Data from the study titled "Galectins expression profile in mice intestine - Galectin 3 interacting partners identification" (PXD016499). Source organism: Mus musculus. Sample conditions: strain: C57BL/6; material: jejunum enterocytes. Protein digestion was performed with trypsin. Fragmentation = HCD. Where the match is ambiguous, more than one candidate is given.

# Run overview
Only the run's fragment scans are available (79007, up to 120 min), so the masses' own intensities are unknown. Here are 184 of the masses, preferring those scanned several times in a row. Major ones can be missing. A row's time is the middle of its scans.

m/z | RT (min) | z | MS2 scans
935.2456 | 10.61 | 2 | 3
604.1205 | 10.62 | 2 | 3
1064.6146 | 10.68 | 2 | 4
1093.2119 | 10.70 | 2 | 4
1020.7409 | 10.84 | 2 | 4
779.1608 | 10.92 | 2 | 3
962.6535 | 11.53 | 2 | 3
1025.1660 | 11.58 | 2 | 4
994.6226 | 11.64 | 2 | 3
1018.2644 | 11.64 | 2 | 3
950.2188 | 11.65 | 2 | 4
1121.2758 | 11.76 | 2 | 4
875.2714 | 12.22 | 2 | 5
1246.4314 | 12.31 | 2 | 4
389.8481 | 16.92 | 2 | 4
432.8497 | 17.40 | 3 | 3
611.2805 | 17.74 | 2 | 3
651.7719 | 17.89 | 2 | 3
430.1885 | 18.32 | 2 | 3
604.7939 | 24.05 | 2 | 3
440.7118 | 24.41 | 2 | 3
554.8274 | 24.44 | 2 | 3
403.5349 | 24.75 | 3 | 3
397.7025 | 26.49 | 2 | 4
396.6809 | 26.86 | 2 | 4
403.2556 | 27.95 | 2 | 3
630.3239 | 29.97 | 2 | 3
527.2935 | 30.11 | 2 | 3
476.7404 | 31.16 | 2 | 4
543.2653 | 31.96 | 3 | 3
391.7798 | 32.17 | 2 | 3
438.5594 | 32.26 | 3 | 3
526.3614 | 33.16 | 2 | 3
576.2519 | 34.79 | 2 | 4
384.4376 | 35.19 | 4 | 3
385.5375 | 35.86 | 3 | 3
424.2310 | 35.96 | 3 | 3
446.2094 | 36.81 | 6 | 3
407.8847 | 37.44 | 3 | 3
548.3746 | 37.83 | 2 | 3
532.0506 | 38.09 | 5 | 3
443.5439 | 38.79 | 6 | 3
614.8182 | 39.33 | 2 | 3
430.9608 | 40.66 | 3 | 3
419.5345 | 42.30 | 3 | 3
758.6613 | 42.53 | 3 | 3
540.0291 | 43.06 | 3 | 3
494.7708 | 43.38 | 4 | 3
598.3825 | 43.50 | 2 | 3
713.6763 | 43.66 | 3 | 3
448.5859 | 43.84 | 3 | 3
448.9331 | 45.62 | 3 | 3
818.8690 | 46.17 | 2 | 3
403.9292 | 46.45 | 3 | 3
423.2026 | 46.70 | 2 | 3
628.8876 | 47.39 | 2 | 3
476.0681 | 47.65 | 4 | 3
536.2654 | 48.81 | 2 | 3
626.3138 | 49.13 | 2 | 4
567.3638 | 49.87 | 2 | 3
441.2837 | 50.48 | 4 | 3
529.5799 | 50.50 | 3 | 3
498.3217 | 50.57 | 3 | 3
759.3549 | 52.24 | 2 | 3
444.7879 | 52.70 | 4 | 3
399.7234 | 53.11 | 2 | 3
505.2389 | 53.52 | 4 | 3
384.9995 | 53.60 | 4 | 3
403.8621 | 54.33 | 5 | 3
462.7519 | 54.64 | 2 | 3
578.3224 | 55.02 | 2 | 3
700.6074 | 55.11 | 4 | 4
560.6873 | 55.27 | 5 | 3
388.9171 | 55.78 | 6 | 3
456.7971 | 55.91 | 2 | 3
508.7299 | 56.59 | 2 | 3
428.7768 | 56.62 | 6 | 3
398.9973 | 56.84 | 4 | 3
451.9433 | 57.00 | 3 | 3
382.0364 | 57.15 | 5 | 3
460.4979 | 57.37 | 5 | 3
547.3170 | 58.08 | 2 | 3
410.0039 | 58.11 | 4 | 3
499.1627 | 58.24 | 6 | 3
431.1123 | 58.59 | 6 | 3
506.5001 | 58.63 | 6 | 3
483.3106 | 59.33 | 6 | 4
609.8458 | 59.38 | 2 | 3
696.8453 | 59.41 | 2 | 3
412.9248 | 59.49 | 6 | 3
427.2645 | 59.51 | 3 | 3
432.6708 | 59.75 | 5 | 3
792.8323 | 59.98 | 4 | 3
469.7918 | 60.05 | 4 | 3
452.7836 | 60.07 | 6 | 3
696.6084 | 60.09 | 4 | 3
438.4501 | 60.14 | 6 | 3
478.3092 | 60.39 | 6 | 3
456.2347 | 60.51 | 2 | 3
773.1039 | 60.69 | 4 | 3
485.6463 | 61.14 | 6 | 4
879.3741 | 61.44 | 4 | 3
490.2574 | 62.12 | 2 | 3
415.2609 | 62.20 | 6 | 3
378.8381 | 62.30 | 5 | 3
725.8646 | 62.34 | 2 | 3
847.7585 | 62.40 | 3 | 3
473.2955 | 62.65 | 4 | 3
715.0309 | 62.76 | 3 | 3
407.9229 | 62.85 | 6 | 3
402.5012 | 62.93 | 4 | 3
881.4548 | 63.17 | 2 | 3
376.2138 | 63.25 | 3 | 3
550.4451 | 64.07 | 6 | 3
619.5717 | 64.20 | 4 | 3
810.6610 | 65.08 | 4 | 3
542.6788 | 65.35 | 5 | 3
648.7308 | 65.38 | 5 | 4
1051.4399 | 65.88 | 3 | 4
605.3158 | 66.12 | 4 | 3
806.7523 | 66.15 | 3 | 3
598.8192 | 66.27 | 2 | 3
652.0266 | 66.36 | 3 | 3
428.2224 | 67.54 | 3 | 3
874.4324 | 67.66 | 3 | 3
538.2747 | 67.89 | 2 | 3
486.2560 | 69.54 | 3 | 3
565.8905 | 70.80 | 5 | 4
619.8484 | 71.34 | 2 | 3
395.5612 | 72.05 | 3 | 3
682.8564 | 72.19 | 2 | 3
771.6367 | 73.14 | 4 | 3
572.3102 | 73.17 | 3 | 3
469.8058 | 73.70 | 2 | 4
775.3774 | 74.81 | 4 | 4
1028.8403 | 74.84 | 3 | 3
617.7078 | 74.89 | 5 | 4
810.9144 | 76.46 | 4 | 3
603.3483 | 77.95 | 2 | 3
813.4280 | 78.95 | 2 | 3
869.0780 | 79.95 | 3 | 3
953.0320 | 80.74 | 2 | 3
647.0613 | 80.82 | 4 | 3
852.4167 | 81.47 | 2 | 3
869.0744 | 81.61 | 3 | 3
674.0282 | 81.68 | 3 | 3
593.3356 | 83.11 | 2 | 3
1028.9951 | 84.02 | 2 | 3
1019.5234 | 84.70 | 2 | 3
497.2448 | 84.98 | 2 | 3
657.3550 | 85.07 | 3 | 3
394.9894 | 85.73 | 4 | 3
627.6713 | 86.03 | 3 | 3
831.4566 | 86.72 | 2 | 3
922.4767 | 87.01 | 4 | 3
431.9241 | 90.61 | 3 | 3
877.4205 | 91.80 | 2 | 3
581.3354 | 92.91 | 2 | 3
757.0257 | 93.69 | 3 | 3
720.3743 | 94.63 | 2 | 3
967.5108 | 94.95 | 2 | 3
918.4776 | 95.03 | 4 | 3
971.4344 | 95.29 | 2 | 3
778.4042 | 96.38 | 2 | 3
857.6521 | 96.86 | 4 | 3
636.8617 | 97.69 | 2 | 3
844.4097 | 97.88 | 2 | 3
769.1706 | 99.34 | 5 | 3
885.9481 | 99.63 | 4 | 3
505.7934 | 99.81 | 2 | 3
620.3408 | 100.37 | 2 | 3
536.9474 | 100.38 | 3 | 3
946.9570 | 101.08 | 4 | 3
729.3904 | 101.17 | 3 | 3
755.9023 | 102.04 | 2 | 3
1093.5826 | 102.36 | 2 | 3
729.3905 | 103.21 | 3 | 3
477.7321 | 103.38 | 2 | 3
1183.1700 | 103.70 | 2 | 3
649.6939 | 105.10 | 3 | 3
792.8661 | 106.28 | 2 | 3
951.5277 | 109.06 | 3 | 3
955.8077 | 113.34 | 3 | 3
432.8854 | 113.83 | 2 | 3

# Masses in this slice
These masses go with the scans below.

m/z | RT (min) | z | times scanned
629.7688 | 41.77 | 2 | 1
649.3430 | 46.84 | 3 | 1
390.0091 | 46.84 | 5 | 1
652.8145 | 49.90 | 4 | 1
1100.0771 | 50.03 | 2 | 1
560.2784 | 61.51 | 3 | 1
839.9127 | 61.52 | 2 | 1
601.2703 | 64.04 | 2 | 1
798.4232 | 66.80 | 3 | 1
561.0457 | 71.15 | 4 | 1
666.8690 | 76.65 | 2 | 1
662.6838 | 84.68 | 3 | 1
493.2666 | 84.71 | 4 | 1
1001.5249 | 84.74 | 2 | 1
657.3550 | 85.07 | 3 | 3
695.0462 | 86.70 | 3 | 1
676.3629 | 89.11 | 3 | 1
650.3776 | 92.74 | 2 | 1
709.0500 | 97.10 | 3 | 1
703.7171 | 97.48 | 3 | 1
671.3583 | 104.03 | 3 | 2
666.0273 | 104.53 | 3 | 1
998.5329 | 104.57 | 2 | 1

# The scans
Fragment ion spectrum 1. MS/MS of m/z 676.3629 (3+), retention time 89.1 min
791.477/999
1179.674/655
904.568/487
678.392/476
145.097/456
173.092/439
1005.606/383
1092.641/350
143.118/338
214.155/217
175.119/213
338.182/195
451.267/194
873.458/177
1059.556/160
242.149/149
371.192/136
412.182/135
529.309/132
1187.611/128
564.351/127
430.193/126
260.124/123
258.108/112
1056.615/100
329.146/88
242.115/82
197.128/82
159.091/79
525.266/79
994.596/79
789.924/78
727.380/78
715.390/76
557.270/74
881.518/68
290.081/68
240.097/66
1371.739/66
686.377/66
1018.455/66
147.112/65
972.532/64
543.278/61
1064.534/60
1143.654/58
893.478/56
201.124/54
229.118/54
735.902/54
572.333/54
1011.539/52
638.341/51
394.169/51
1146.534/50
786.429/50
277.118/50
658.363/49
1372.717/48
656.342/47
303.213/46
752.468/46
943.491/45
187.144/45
Ion assignments: a1 143.118, a2 214.155, y1 175.119, y7 873.458, y9 1059.556, b2 242.149, b3 371.192, y4 529.309, y10 1187.611, immonium W 159.091, b6 727.380, y5 715.390, b4 557.270, y12 1371.739, y12++ 686.377, y8 972.532, y15++ 893.478, y13++ 735.902, b5-H2O 638.341, y6 786.429, b5 656.342, y2 303.213
Interpretation: (cam)-LAEWVAIQSVSAWPEKR
Confidence: 65%
Runners-up: something else (confidence 35%)

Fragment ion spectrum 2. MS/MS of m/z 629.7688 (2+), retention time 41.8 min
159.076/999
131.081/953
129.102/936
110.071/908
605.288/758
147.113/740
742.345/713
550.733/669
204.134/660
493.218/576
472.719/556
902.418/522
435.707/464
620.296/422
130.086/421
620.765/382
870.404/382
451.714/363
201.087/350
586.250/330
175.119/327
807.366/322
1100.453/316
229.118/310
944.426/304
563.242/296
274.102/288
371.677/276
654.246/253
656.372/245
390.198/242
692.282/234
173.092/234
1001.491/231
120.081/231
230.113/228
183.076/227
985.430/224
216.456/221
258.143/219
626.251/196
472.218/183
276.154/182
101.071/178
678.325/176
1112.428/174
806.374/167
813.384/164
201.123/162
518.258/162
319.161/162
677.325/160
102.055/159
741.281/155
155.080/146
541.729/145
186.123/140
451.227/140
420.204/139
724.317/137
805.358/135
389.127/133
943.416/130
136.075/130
Ion assignments: b2 159.076, a2 131.081, y1-H2O 129.102, immonium H 110.071, y5 605.288, y1 147.113, y6 742.345, y10++ 550.733, y9++ 493.218, y8++ 435.707, y1-NH3 130.086, p-H2O++ 620.765, y8 870.404, y11++ 586.250, y10 1100.453, b3 274.102, y6++ 371.677, b7 654.246, y3 390.198, y9 985.430, y2-H2O 258.143, a7 626.251, y2 276.154, immonium Q 101.071, b11 1112.428, y7 813.384, y4 518.258, immonium E 102.055, b8 741.281, y10-H2O++ 541.729, b4 389.127
Interpretation: SADDGAHSQNEK
Confidence: 99%

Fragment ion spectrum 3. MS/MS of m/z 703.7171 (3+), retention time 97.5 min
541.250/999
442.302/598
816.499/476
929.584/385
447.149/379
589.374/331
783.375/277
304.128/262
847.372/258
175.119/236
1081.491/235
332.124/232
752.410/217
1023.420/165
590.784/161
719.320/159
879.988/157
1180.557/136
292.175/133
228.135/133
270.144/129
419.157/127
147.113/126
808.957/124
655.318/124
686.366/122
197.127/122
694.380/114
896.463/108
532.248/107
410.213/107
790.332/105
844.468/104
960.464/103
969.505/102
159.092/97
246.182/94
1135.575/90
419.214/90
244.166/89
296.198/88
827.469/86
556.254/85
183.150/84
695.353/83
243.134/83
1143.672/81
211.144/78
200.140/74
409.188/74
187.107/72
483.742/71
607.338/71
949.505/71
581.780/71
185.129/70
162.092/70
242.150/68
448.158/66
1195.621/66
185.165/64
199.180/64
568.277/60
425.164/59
Ion assignments: b9++ 541.250, y4 442.302, y7 816.499, y8 929.584, y5 589.374, b9 1081.491, b10++ 590.784, b10 1180.557, b2 292.175, internal LN 228.135, y1 147.113, internal PV 197.127, b9-H2O++ 532.248, b7-H2O++ 410.213, y2 246.182, b7++ 419.214, internal PVV 296.198, b12-H2O++ 695.353, y10 1143.672, internal LN-CO 200.140, b8++ 483.742, b5 607.338, b10-H2O++ 581.780
Interpretation: (+26)-HKPAFTEEDVLNIFPVVK
Confidence: 80%
Runners-up: something else (confidence 20%)

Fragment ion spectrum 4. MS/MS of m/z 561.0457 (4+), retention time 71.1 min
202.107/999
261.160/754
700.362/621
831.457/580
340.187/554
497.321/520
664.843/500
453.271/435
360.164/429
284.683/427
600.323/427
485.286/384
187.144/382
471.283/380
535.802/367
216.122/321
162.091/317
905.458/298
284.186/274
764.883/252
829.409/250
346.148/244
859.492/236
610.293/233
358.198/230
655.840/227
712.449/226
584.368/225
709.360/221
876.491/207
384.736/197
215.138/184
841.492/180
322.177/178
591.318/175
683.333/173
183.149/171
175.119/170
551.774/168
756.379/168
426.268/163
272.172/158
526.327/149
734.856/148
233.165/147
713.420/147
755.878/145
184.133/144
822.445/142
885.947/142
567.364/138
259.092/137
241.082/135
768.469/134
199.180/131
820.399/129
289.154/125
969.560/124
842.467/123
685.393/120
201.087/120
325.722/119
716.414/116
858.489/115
Ion assignments: y12++ 700.362, b3-H2O 340.187, y4 497.321, y11++ 664.843, b4-H2O 453.271, y10++ 600.323, y8++ 485.286, internal TI-CO 187.144, b4 471.283, y9++ 535.802, y13++ 764.883, y14++ 829.409, b3 358.198, y11-H2O++ 655.840, y6 712.449, b5 584.368, internal TI 215.138, y7 841.492, y10-H2O++ 591.318, y1 175.119, y13-NH3++ 756.379, y2 272.172, b6 713.420, y13-H2O++ 755.878, y15++ 885.947, internal EE 259.092, internal EE-H2O 241.082, y14-H2O++ 820.399, y8 969.560, internal EA 201.087
Interpretation: (ac)-LTTIIEEAEETQESKPKPR
Confidence: 65%
Runners-up: something else (confidence 35%)

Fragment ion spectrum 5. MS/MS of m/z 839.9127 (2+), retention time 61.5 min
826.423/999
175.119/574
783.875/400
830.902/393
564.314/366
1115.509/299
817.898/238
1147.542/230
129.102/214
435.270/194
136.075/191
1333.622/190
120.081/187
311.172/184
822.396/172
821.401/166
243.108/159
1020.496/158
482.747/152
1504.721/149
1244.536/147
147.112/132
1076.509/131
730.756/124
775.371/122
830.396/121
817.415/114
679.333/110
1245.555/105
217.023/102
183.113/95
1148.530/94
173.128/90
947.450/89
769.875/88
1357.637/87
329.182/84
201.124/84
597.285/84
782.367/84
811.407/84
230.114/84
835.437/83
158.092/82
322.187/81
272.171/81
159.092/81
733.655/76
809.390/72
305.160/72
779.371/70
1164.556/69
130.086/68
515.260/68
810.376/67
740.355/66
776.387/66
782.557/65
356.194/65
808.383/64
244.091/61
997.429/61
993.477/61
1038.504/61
Ion assignments: y1 175.119, p-H2O++ 830.902, y4 564.314, b9 1115.509, y9-NH3 1147.542, y3 435.270, y10-NH3 1333.622, immonium F 120.081, b3-H2O 311.172, y7++ 482.747, b12 1504.721, b10 1244.536, y8-NH3 1076.509, y5 679.333, b2-H2O 183.113, a2 173.128, y7-NH3 947.450, b11 1357.637, b3 329.182, b2 201.124, internal TQ 230.114, y6 835.437, y1-NH3 158.092, y2 322.187, immonium W 159.092, y2-NH3 305.160, y9 1164.556, b4 515.260
Interpretation: VTQWAEERDELFR
Confidence: 99%

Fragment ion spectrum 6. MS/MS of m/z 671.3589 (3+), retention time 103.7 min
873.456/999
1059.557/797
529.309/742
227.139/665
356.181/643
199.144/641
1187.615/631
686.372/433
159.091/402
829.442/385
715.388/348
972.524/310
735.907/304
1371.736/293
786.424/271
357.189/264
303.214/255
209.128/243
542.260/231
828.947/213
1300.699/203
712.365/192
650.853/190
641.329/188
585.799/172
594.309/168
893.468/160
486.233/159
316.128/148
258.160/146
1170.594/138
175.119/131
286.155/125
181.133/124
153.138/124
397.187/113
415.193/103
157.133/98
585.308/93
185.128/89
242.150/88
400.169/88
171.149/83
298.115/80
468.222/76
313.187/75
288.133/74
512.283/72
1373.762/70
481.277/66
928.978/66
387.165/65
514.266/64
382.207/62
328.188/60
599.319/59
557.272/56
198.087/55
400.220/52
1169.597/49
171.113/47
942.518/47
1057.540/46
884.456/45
Ion assignments: y7 873.456, y9 1059.557, y4 529.309, b2 227.139, b3 356.181, a2 199.144, y10 1187.615, y12++ 686.372, immonium W 159.091, y14++ iso1 829.442, y5 715.388, y8 972.524, y13++ 735.907, y12 1371.736, y6 786.424, internal WVA 357.189, y2 303.214, b2-H2O 209.128, b4 542.260, y14++ 828.947, y11 1300.699, b6 712.365, y11++ 650.853, b5 641.329, y10-NH3++ 585.799, y10++ 594.309, y15++ 893.468, internal AEWV 486.233, internal EW 316.128, internal WV-CO 258.160, y10-NH3 1170.594, y1 175.119, internal WV 286.155, internal AI-CO 157.133, y10-H2O++ 585.308, internal AI 185.128, internal IQ 242.150, internal AIQ 313.187, internal EW-CO 288.133, y4-NH3 512.283, y16++ 928.978, internal AEW 387.165, a4 514.266, a3 328.188, internal AIQS 400.220, y10-H2O 1169.597, internal VA 171.113, y15-H2O++ 884.456
Interpretation: (ac)-LAEWVAIQSVSAWPEKR
Confidence: 80%
Runners-up: something else (confidence 20%)

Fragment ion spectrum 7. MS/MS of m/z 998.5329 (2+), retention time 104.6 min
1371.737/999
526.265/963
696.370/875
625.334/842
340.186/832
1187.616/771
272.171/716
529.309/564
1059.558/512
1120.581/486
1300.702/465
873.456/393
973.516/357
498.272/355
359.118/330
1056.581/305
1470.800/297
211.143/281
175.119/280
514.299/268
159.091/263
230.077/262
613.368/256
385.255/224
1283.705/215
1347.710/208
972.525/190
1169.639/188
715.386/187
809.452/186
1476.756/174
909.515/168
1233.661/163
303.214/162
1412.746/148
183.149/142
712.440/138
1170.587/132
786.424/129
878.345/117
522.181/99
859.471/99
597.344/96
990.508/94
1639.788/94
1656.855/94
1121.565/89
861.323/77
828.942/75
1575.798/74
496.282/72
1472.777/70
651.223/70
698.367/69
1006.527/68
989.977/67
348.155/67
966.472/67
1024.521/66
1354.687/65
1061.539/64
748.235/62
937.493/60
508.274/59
Ion assignments: y12 1371.737, b4 526.265, b6 696.370, b5 625.334, b3 340.186, y10 1187.616, y4 529.309, y9 1059.558, y11 1300.702, y7 873.456, a4 498.272, y13 1470.800, b2 211.143, y1 175.119, immonium W 159.091, y8 972.525, y5 715.386, b7 809.452, y2 303.214, a2 183.149, y10-NH3 1170.587, y6 786.424, y14++ 828.942, y5-NH3 698.367, b9-H2O 1006.527
Interpretation: (+26)-LAEWVAIQSVSAWPEKR
Confidence: 90%

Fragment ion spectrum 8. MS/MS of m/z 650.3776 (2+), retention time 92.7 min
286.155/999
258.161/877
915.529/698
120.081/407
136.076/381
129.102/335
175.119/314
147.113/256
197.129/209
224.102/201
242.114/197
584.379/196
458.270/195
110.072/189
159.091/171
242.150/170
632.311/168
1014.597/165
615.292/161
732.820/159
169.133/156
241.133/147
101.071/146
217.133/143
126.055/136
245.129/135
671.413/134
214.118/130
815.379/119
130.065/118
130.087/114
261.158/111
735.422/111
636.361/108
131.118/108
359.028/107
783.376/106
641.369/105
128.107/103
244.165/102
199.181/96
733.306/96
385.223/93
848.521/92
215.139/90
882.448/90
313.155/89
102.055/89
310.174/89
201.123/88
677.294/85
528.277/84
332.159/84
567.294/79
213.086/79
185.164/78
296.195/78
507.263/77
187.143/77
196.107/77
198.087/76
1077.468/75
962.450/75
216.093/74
Ion assignments: b2 286.155, a2 258.161, y8 915.529, immonium F 120.081, y1-H2O 129.102, y1 147.113, internal VP 197.129, y5 584.379, y8++ 458.270, immonium W 159.091, internal IQ 242.150, y9 1014.597, internal VP-CO 169.133, immonium Q 101.071, internal PF-CO 217.133, internal PF 245.129, y6 671.413, y1-NH3 130.087, p-H2O++ 641.369, b3 385.223, internal PFS 332.159, internal VVP 296.195
Interpretation: WVVPFSPVIQK
Confidence: 98%

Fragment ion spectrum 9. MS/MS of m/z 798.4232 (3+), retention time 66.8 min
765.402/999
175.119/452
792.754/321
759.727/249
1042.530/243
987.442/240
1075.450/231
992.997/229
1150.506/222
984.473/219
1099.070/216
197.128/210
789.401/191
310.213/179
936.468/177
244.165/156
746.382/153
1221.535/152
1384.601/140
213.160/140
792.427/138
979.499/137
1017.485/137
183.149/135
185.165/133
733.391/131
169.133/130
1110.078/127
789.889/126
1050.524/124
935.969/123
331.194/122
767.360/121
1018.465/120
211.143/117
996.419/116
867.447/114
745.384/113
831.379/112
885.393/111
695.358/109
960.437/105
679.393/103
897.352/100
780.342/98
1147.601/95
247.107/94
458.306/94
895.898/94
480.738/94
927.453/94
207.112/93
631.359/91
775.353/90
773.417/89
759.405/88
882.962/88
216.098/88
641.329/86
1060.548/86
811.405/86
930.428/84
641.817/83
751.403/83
Ion assignments: y18+++ 765.402, y1 175.119, p-NH3+++ 792.754, y16++ 1042.530, y15++ 992.997, y17++ 1099.070, b2 197.128, b3 310.213, y14++ iso1 936.468, y11++ 746.382, p-H2O+++ 792.427, a2 169.133, b18++ 1110.078, y14++ 935.969, y13++ 867.447, y16+++ 695.358, y18++ 1147.601, y7++ 480.738, y14-NH3++ 927.453
Interpretation: VPIVNHLEFLRDEELEERR
Confidence: 99%

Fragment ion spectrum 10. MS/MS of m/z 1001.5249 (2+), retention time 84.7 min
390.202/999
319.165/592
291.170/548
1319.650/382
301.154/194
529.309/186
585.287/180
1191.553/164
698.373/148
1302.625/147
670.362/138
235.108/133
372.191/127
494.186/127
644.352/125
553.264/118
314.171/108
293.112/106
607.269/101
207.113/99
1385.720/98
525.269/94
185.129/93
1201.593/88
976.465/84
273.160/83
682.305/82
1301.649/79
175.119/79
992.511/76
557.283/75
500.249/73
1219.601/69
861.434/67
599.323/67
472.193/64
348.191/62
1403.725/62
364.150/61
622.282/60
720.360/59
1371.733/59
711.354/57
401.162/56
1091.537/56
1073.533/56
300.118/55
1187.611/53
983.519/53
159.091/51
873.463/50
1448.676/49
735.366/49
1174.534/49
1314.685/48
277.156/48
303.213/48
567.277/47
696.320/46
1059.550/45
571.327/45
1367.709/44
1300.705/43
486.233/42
Ion assignments: y4 529.309, b6 670.362, b3 314.171, y12-H2O 1385.720, b2 185.129, y10-H2O 1201.593, y1 175.119, p-H2O++ 992.511, b4 500.249, y10 1219.601, b5 599.323, y12 1403.725, y9 1091.537, y9-H2O 1073.533, immonium W 159.091, y11-H2O 1314.685, y2 303.213, a5 571.327
Interpretation: LAEWVAIQSVSAW(diox)PEKR
Confidence: 45%
Runners-up: something else (confidence 55%)

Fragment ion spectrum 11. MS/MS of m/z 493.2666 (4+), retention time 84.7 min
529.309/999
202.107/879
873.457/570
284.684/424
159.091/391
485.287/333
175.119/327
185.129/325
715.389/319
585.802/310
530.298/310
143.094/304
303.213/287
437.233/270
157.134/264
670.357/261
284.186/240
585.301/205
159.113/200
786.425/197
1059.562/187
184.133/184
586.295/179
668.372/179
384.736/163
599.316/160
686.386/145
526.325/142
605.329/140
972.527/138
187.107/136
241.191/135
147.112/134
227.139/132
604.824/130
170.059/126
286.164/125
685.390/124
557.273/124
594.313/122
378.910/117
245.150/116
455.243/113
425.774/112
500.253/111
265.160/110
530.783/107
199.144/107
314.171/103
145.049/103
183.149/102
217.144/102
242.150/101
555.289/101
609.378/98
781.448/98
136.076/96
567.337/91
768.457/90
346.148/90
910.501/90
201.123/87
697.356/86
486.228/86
Against scan 7, the neutral mass is about 26.01 Da lighter. The peaks in common include that scan's y1, y2, y4, y5, y6, y7, y8 and y9. Moved by the same mass: that scan's b2 to 185.129, b3 to 314.171, b4 to 500.253, b5 to 599.316, b6 to 670.357.
Ion assignments: y4 529.309, y7 873.457, immonium W 159.091, y1 175.119, b2 185.129, y5 715.389, y10-NH3++ 585.802, y2 303.213, y7++ 437.233, a2 157.134, b6 670.357, y10-H2O++ 585.301, internal SV-CO 159.113, y6 786.425, y9 1059.562, b5 599.316, y8 972.527, internal SV 187.107, y10++ 594.313, b4 500.253, y4++ 265.160, b3 314.171, internal IQ 242.150
Interpretation: LAEWVAIQSVSAWPEKR
Confidence: 99%

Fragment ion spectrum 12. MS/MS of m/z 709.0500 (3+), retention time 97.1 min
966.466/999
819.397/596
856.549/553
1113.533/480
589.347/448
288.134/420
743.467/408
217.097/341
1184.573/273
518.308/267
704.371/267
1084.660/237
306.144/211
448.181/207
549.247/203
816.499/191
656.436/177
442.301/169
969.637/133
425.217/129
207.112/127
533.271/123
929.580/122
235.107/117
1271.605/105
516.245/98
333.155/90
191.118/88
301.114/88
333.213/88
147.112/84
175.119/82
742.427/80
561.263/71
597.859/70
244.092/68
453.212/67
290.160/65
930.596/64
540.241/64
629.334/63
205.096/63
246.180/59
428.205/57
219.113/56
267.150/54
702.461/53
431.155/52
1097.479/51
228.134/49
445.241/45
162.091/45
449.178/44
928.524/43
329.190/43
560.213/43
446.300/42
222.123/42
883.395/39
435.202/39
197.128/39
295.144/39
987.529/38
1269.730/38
Ion assignments: b9++ 549.247, y7 816.499, y4 442.301, y8 929.580, y1 147.112, b2-H2O 290.160, b9-H2O++ 540.241, y2 246.180, b9 1097.479
Interpretation: (ac)-HKPAFTEEDVLNIFPVVK
Confidence: 35%
Runners-up: something else (confidence 65%)

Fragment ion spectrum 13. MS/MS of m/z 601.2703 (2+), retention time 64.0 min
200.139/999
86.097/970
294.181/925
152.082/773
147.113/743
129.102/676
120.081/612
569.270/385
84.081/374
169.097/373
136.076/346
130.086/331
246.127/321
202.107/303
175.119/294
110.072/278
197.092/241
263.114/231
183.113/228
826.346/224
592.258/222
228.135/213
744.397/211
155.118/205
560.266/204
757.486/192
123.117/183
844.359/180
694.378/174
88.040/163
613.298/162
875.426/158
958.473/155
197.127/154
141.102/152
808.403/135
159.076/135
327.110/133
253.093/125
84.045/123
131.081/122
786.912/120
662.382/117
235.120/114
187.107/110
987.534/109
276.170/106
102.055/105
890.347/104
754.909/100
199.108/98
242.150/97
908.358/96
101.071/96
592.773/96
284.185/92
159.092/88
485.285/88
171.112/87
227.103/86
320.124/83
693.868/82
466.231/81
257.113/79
Ion assignments: y2 294.181, a1 152.082, y1 147.113, y1-H2O 129.102, immonium F 120.081, p-CH4SO++ 569.270, immonium K-NH3 84.081, immonium Y 136.076, y1-NH3 130.086, immonium H 110.072, b2-CH4SO 263.114, p-H2O++ 592.258, b7-CH4SO 844.359, immonium D 88.040, y5 613.298, y7 875.426, y8-CH4SO 958.473, b2 327.110, y2-H2O 276.170, b7-H2O 890.347, b7 908.358, internal FGD 320.124, y4 466.231
Interpretation: (ac)-HM(ox)YVFGDFK
Confidence: 85%
Runners-up: something else (confidence 15%)

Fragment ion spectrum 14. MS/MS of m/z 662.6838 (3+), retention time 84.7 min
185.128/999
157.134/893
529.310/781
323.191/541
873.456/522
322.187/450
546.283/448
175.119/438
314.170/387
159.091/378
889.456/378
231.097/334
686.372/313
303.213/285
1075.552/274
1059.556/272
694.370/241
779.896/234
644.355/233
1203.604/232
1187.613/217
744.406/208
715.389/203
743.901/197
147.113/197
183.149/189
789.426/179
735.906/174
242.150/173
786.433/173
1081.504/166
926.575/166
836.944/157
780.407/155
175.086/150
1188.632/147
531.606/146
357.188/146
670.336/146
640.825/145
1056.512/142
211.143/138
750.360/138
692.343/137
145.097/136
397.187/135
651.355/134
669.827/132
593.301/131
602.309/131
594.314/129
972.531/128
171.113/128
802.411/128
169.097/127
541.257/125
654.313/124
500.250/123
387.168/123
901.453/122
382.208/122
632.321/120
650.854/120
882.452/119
Ion assignments: nothing assigned
Interpretation: none found

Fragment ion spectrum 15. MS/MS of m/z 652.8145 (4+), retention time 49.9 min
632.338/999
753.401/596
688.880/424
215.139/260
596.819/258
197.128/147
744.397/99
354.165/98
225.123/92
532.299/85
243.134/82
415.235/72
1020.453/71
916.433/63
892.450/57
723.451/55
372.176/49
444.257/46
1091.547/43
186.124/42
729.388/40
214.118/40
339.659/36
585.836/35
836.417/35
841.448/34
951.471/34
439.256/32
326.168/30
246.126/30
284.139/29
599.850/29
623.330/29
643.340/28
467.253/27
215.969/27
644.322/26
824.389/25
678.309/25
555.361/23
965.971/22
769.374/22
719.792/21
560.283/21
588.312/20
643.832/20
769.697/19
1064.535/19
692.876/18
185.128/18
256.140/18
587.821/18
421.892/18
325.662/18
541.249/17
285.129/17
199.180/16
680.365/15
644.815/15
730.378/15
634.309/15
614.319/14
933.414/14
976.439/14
Ion assignments: y8++ 415.235, y17++ 916.433, b6++ 339.659, y11++ 585.836, y16++ 836.417, y12++ 643.340, y18+++ 644.322, y23+++ 824.389, b6 678.309, y18++ 965.971, b13++ 719.792, y13++ 692.876, b5 541.249, b2 285.129, b9-H2O 976.439
Interpretation: HFQAGHVC(cam)GDDVDIIDGRPTGSVR
Confidence: 90%
Probably co-isolated: NVAQYGLDPATR, 2+, precursor 652.83. Ions: b2 214.118, y4 444.257, y7 729.388, y8 892.450, y10 1091.547

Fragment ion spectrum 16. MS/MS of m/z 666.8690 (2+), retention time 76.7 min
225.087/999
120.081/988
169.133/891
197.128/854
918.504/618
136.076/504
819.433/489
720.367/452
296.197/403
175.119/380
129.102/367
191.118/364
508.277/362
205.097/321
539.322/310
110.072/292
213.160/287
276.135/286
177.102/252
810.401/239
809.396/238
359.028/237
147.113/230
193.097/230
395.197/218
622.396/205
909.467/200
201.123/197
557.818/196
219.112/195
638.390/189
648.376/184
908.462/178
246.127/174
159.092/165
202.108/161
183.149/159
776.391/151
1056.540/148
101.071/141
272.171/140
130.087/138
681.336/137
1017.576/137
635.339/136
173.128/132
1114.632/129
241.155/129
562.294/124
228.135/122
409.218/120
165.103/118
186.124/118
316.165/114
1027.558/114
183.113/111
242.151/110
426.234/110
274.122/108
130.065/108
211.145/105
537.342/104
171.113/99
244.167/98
Ion assignments: immonium F 120.081, y8 918.504, y7 819.433, y6 720.367, internal PVV 296.197, y1-H2O 129.102, a2 191.118, y1 147.113, y10++ 557.818, b2 219.112, immonium W 159.092, immonium Q 101.071, y1-NH3 130.087, y9 1017.576, y10 1114.632, y4 562.294, b3 316.165
Interpretation: AFPVVVGTQTWK
Confidence: 99%

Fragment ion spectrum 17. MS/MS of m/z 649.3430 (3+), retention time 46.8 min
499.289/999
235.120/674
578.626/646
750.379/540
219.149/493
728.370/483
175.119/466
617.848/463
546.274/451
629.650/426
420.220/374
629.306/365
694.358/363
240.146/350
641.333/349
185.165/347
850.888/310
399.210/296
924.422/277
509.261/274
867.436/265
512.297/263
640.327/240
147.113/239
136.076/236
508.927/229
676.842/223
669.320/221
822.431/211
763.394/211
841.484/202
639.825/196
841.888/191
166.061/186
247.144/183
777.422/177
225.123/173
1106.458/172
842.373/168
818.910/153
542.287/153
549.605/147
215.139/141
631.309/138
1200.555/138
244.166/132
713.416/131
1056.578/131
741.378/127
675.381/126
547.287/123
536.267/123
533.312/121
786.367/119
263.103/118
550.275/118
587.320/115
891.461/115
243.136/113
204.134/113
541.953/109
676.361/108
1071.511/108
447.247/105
Ion assignments: y15+++ 578.626, y13++ 750.379, y14+++ 546.274, a2 185.165, y15++ 867.436, y1 147.113, y12++ 676.842, y14++ 818.910, y13-H2O++ 741.378, y5 675.381, y4 547.287, b16-H2O++ 891.461, y7++ 447.247
Interpretation: VIPHFTATADAFKEDRK
Confidence: 99%

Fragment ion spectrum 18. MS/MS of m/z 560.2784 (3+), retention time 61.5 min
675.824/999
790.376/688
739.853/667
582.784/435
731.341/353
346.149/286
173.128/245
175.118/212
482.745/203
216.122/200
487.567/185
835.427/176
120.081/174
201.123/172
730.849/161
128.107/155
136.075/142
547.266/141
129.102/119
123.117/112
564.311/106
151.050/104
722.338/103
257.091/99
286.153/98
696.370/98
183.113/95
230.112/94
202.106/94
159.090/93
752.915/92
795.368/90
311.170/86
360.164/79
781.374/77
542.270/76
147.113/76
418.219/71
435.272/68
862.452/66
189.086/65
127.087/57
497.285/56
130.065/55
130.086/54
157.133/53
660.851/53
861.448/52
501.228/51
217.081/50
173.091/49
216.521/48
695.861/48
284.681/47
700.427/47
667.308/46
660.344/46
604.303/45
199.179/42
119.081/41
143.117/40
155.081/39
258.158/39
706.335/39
The same neutral mass as scan 5, at another charge and at about the same time. Recurring here: scan 5's b2, y1, y3, y4 and y7++.
Ion assignments: y10++ 675.824, y12++ 790.376, y11++ 739.853, y9++ 582.784, y11-NH3++ 731.341, a2 173.128, y1 175.118, y7++ 482.745, immonium F 120.081, b2 201.123, y11-H2O++ 730.849, y8++ 547.266, y4 564.311, internal ER 286.153, b2-H2O 183.113, internal TQ 230.112, immonium W 159.090, b3-H2O 311.170, y12-H2O++ 781.374, y6++ 418.219, y3 435.272, y10-NH3++ 667.308, internal ER-CO 258.158
Interpretation: VTQWAEERDELFR
Confidence: 99%

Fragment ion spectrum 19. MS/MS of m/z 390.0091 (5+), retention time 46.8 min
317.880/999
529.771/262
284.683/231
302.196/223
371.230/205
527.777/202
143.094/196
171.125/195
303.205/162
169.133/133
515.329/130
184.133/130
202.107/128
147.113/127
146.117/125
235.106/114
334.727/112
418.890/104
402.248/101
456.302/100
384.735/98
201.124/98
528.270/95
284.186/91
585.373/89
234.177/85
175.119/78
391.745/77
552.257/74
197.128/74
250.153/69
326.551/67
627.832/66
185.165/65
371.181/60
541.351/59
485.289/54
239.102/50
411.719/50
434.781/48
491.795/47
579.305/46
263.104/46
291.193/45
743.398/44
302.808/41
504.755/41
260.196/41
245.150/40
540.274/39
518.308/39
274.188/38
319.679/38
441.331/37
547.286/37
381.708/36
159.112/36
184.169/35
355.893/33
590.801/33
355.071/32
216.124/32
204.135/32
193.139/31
Ion assignments: y1 147.113, a2 185.165, y8++ 504.755, y9++ 540.274, y4 547.286, y10++ 590.801
Interpretation: VIPHFTATADAFKEDRK
Confidence: 90%

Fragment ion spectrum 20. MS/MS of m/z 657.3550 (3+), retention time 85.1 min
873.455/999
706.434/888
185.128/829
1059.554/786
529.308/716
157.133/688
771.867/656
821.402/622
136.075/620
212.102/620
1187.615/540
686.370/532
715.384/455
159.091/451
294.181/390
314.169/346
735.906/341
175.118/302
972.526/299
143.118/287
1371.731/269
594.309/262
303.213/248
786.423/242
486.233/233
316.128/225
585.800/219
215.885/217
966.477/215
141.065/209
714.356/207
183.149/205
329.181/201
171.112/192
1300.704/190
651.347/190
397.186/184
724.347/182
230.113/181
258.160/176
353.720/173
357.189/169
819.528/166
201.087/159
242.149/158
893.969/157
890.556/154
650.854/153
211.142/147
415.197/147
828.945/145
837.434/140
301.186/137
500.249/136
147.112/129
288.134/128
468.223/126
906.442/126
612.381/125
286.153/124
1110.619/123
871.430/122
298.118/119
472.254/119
The same neutral mass as scan 11, in a different charge state and at about the same time. Recurring here: scan 11's y2, y4, y5, y6, y7, y8, y9 and y10++.
Ion assignments: y7 873.455, b2 185.128, y9 1059.554, y4 529.308, a2 157.133, y10 1187.615, y12++ 686.370, y5 715.384, immonium W 159.091, b3 314.169, y13++ 735.906, y1 175.118, y8 972.526, internal VA-CO 143.118, y12 1371.731, y10++ 594.309, y2 303.213, y6 786.423, internal AEWV 486.233, internal EW 316.128, y10-NH3++ 585.800, internal IQS 329.181, internal VA 171.112, y11 1300.704, p-H2O+++ 651.347, internal EWV-H2O 397.186, internal WV-CO 258.160, internal WVA 357.189, internal AE 201.087, internal IQ 242.149, y11++ 650.854, internal EWV 415.197, y14++ 828.945, b4 500.249, internal EW-CO 288.134, internal WV 286.153, internal EW-H2O 298.118, a4 472.254
Interpretation: LAEWVAIQSVSAWPEKR
Confidence: 99%

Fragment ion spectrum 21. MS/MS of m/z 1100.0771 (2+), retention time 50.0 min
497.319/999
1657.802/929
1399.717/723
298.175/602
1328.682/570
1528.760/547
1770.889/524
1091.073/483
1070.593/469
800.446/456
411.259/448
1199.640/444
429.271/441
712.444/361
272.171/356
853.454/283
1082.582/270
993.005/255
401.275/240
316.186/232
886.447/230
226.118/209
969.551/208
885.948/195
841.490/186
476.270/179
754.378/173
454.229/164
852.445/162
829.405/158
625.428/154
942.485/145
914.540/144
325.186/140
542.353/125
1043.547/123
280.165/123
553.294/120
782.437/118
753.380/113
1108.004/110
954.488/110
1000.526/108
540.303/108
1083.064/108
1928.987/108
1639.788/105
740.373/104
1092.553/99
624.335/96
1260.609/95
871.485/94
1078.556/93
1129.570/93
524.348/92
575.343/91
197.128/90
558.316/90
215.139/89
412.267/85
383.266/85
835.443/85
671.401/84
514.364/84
Ion assignments: y4 497.319, y14 1657.802, y12 1399.717, b3-H2O 298.175, y11 1328.682, y13 1528.760, y15 1770.889, p-H2O++ 1091.073, y9 1070.593, b7 800.446, b4-H2O 411.259, y10 1199.640, b4 429.271, y6 712.444, y2 272.171, b8-H2O 853.454, y17++ 993.005, a4 401.275, b3 316.186, y15++ iso1 886.447, y8 969.551, y15++ 885.948, y7 841.490, y14++ 829.405, y16++ 942.485, b5 542.353, y18++ 1043.547, b7-H2O 782.437, b9 1000.526, y14-H2O 1639.788, b8 871.485, b10 1129.570, b5-H2O 524.348, b2-H2O 197.128, b2 215.139, b6 671.401, a5 514.364
Interpretation: LTTIIEEAEETQESKPKPR
Confidence: 99%

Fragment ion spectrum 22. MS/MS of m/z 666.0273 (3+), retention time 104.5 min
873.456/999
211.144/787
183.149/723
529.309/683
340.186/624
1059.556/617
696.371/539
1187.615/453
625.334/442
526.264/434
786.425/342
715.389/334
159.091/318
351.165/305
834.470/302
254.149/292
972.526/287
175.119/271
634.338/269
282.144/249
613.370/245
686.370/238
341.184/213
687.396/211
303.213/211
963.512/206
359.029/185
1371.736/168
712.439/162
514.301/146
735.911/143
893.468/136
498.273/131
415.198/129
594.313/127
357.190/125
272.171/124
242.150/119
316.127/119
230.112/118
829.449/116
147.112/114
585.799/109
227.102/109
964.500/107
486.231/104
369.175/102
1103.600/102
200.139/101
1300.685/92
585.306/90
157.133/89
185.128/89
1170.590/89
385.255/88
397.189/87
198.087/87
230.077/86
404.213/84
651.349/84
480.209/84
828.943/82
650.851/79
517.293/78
The same neutral mass as scan 7, in a different charge state and at about the same time. Recurring here: that scan's y5, y6, y7, y8, y9, y10, y12 and y14++.
Ion assignments: y7 873.456, b2 211.144, a2 183.149, y4 529.309, b3 340.186, y9 1059.556, b6 696.371, y10 1187.615, b5 625.334, b4 526.264, y6 786.425, y5 715.389, immonium W 159.091, y8 972.526, y1 175.119, y12++ 686.370, y2 303.213, y12 1371.736, y13++ 735.911, y15++ 893.468, a4 498.273, internal EWV 415.198, y10++ 594.313, internal WVA 357.190, internal IQ 242.150, internal EW 316.127, y14++ iso1 829.449, y10-NH3++ 585.799, internal PE 227.102, internal AEWV 486.231, y10-H2O++ 585.306, internal AI-CO 157.133, internal AI 185.128, y10-NH3 1170.590, internal EWV-H2O 397.189, y11++ iso1 651.349, y14++ 828.943, y11++ 650.851
Interpretation: (+26)-LAEWVAIQSVSAWPEKR
Confidence: 90%

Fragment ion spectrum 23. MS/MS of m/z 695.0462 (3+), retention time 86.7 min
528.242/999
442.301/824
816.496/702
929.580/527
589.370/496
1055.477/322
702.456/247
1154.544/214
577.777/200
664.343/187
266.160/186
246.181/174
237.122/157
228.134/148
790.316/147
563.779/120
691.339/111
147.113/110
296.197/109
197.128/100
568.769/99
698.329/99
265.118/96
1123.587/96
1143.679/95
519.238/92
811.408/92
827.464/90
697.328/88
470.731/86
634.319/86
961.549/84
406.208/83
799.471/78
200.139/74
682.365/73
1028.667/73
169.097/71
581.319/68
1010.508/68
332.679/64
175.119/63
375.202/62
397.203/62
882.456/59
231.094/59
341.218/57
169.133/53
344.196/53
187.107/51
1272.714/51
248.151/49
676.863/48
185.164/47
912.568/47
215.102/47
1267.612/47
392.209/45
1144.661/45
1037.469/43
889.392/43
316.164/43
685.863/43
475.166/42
Ion assignments: b9++ 528.242, y4 442.301, y7 816.496, y8 929.580, y5 589.370, b9 1055.477, y6 702.456, b10 1154.544, b10++ 577.777, b2 266.160, y2 246.181, internal LN 228.134, b12++ 691.339, y1 147.113, internal PVV 296.197, internal PV 197.128, b10-H2O++ 568.769, y10 1143.679, b9-H2O++ 519.238, b7 811.408, b8++ 470.731, b11++ 634.319, b7++ 406.208, y7-NH3 799.471, internal LN-CO 200.139, b6 682.365, internal PA 169.097, b5 581.319, b6-H2O++ 332.679, internal NIF 375.202, b7-H2O++ 397.203, internal LNI 341.218, internal PV-CO 169.133, internal FPV 344.196, internal DV-CO 187.107, y11 1272.714, b2-H2O 248.151, internal DV 215.102, b9-H2O 1037.469, internal PAF 316.164, internal TEED 475.166
Interpretation: HKPAFTEEDVLNIFPVVK
Confidence: 99%

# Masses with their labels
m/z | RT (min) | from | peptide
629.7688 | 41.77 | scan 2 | SADDGAHSQNEK
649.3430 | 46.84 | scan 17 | VIPHFTATADAFKEDRK
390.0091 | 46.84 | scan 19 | VIPHFTATADAFKEDRK
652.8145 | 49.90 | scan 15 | HFQAGHVC(cam)GDDVDIIDGRPTGSVR
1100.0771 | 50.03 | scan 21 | LTTIIEEAEETQESKPKPR
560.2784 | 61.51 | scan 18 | VTQWAEERDELFR
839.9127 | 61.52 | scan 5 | VTQWAEERDELFR
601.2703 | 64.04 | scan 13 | (ac)-HM(ox)YVFGDFK
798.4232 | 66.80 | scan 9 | VPIVNHLEFLRDEELEERR
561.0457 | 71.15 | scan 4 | (ac)-LTTIIEEAEETQESKPKPR (uncertain)
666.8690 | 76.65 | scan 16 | AFPVVVGTQTWK
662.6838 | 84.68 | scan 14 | unknown
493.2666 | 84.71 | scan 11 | LAEWVAIQSVSAWPEKR
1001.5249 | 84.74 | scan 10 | LAEWVAIQSVSAW(diox)PEKR (only a guess)
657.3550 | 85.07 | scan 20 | LAEWVAIQSVSAWPEKR
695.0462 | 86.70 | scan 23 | HKPAFTEEDVLNIFPVVK
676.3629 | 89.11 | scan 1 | (cam)-LAEWVAIQSVSAWPEKR (uncertain)
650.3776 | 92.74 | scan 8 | WVVPFSPVIQK
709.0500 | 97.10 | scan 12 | (ac)-HKPAFTEEDVLNIFPVVK (only a guess)
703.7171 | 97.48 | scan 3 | (+26)-HKPAFTEEDVLNIFPVVK (uncertain)
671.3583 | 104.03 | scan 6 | (ac)-LAEWVAIQSVSAWPEKR (uncertain)
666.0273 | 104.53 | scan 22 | (+26)-LAEWVAIQSVSAWPEKR
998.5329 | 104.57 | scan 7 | (+26)-LAEWVAIQSVSAWPEKR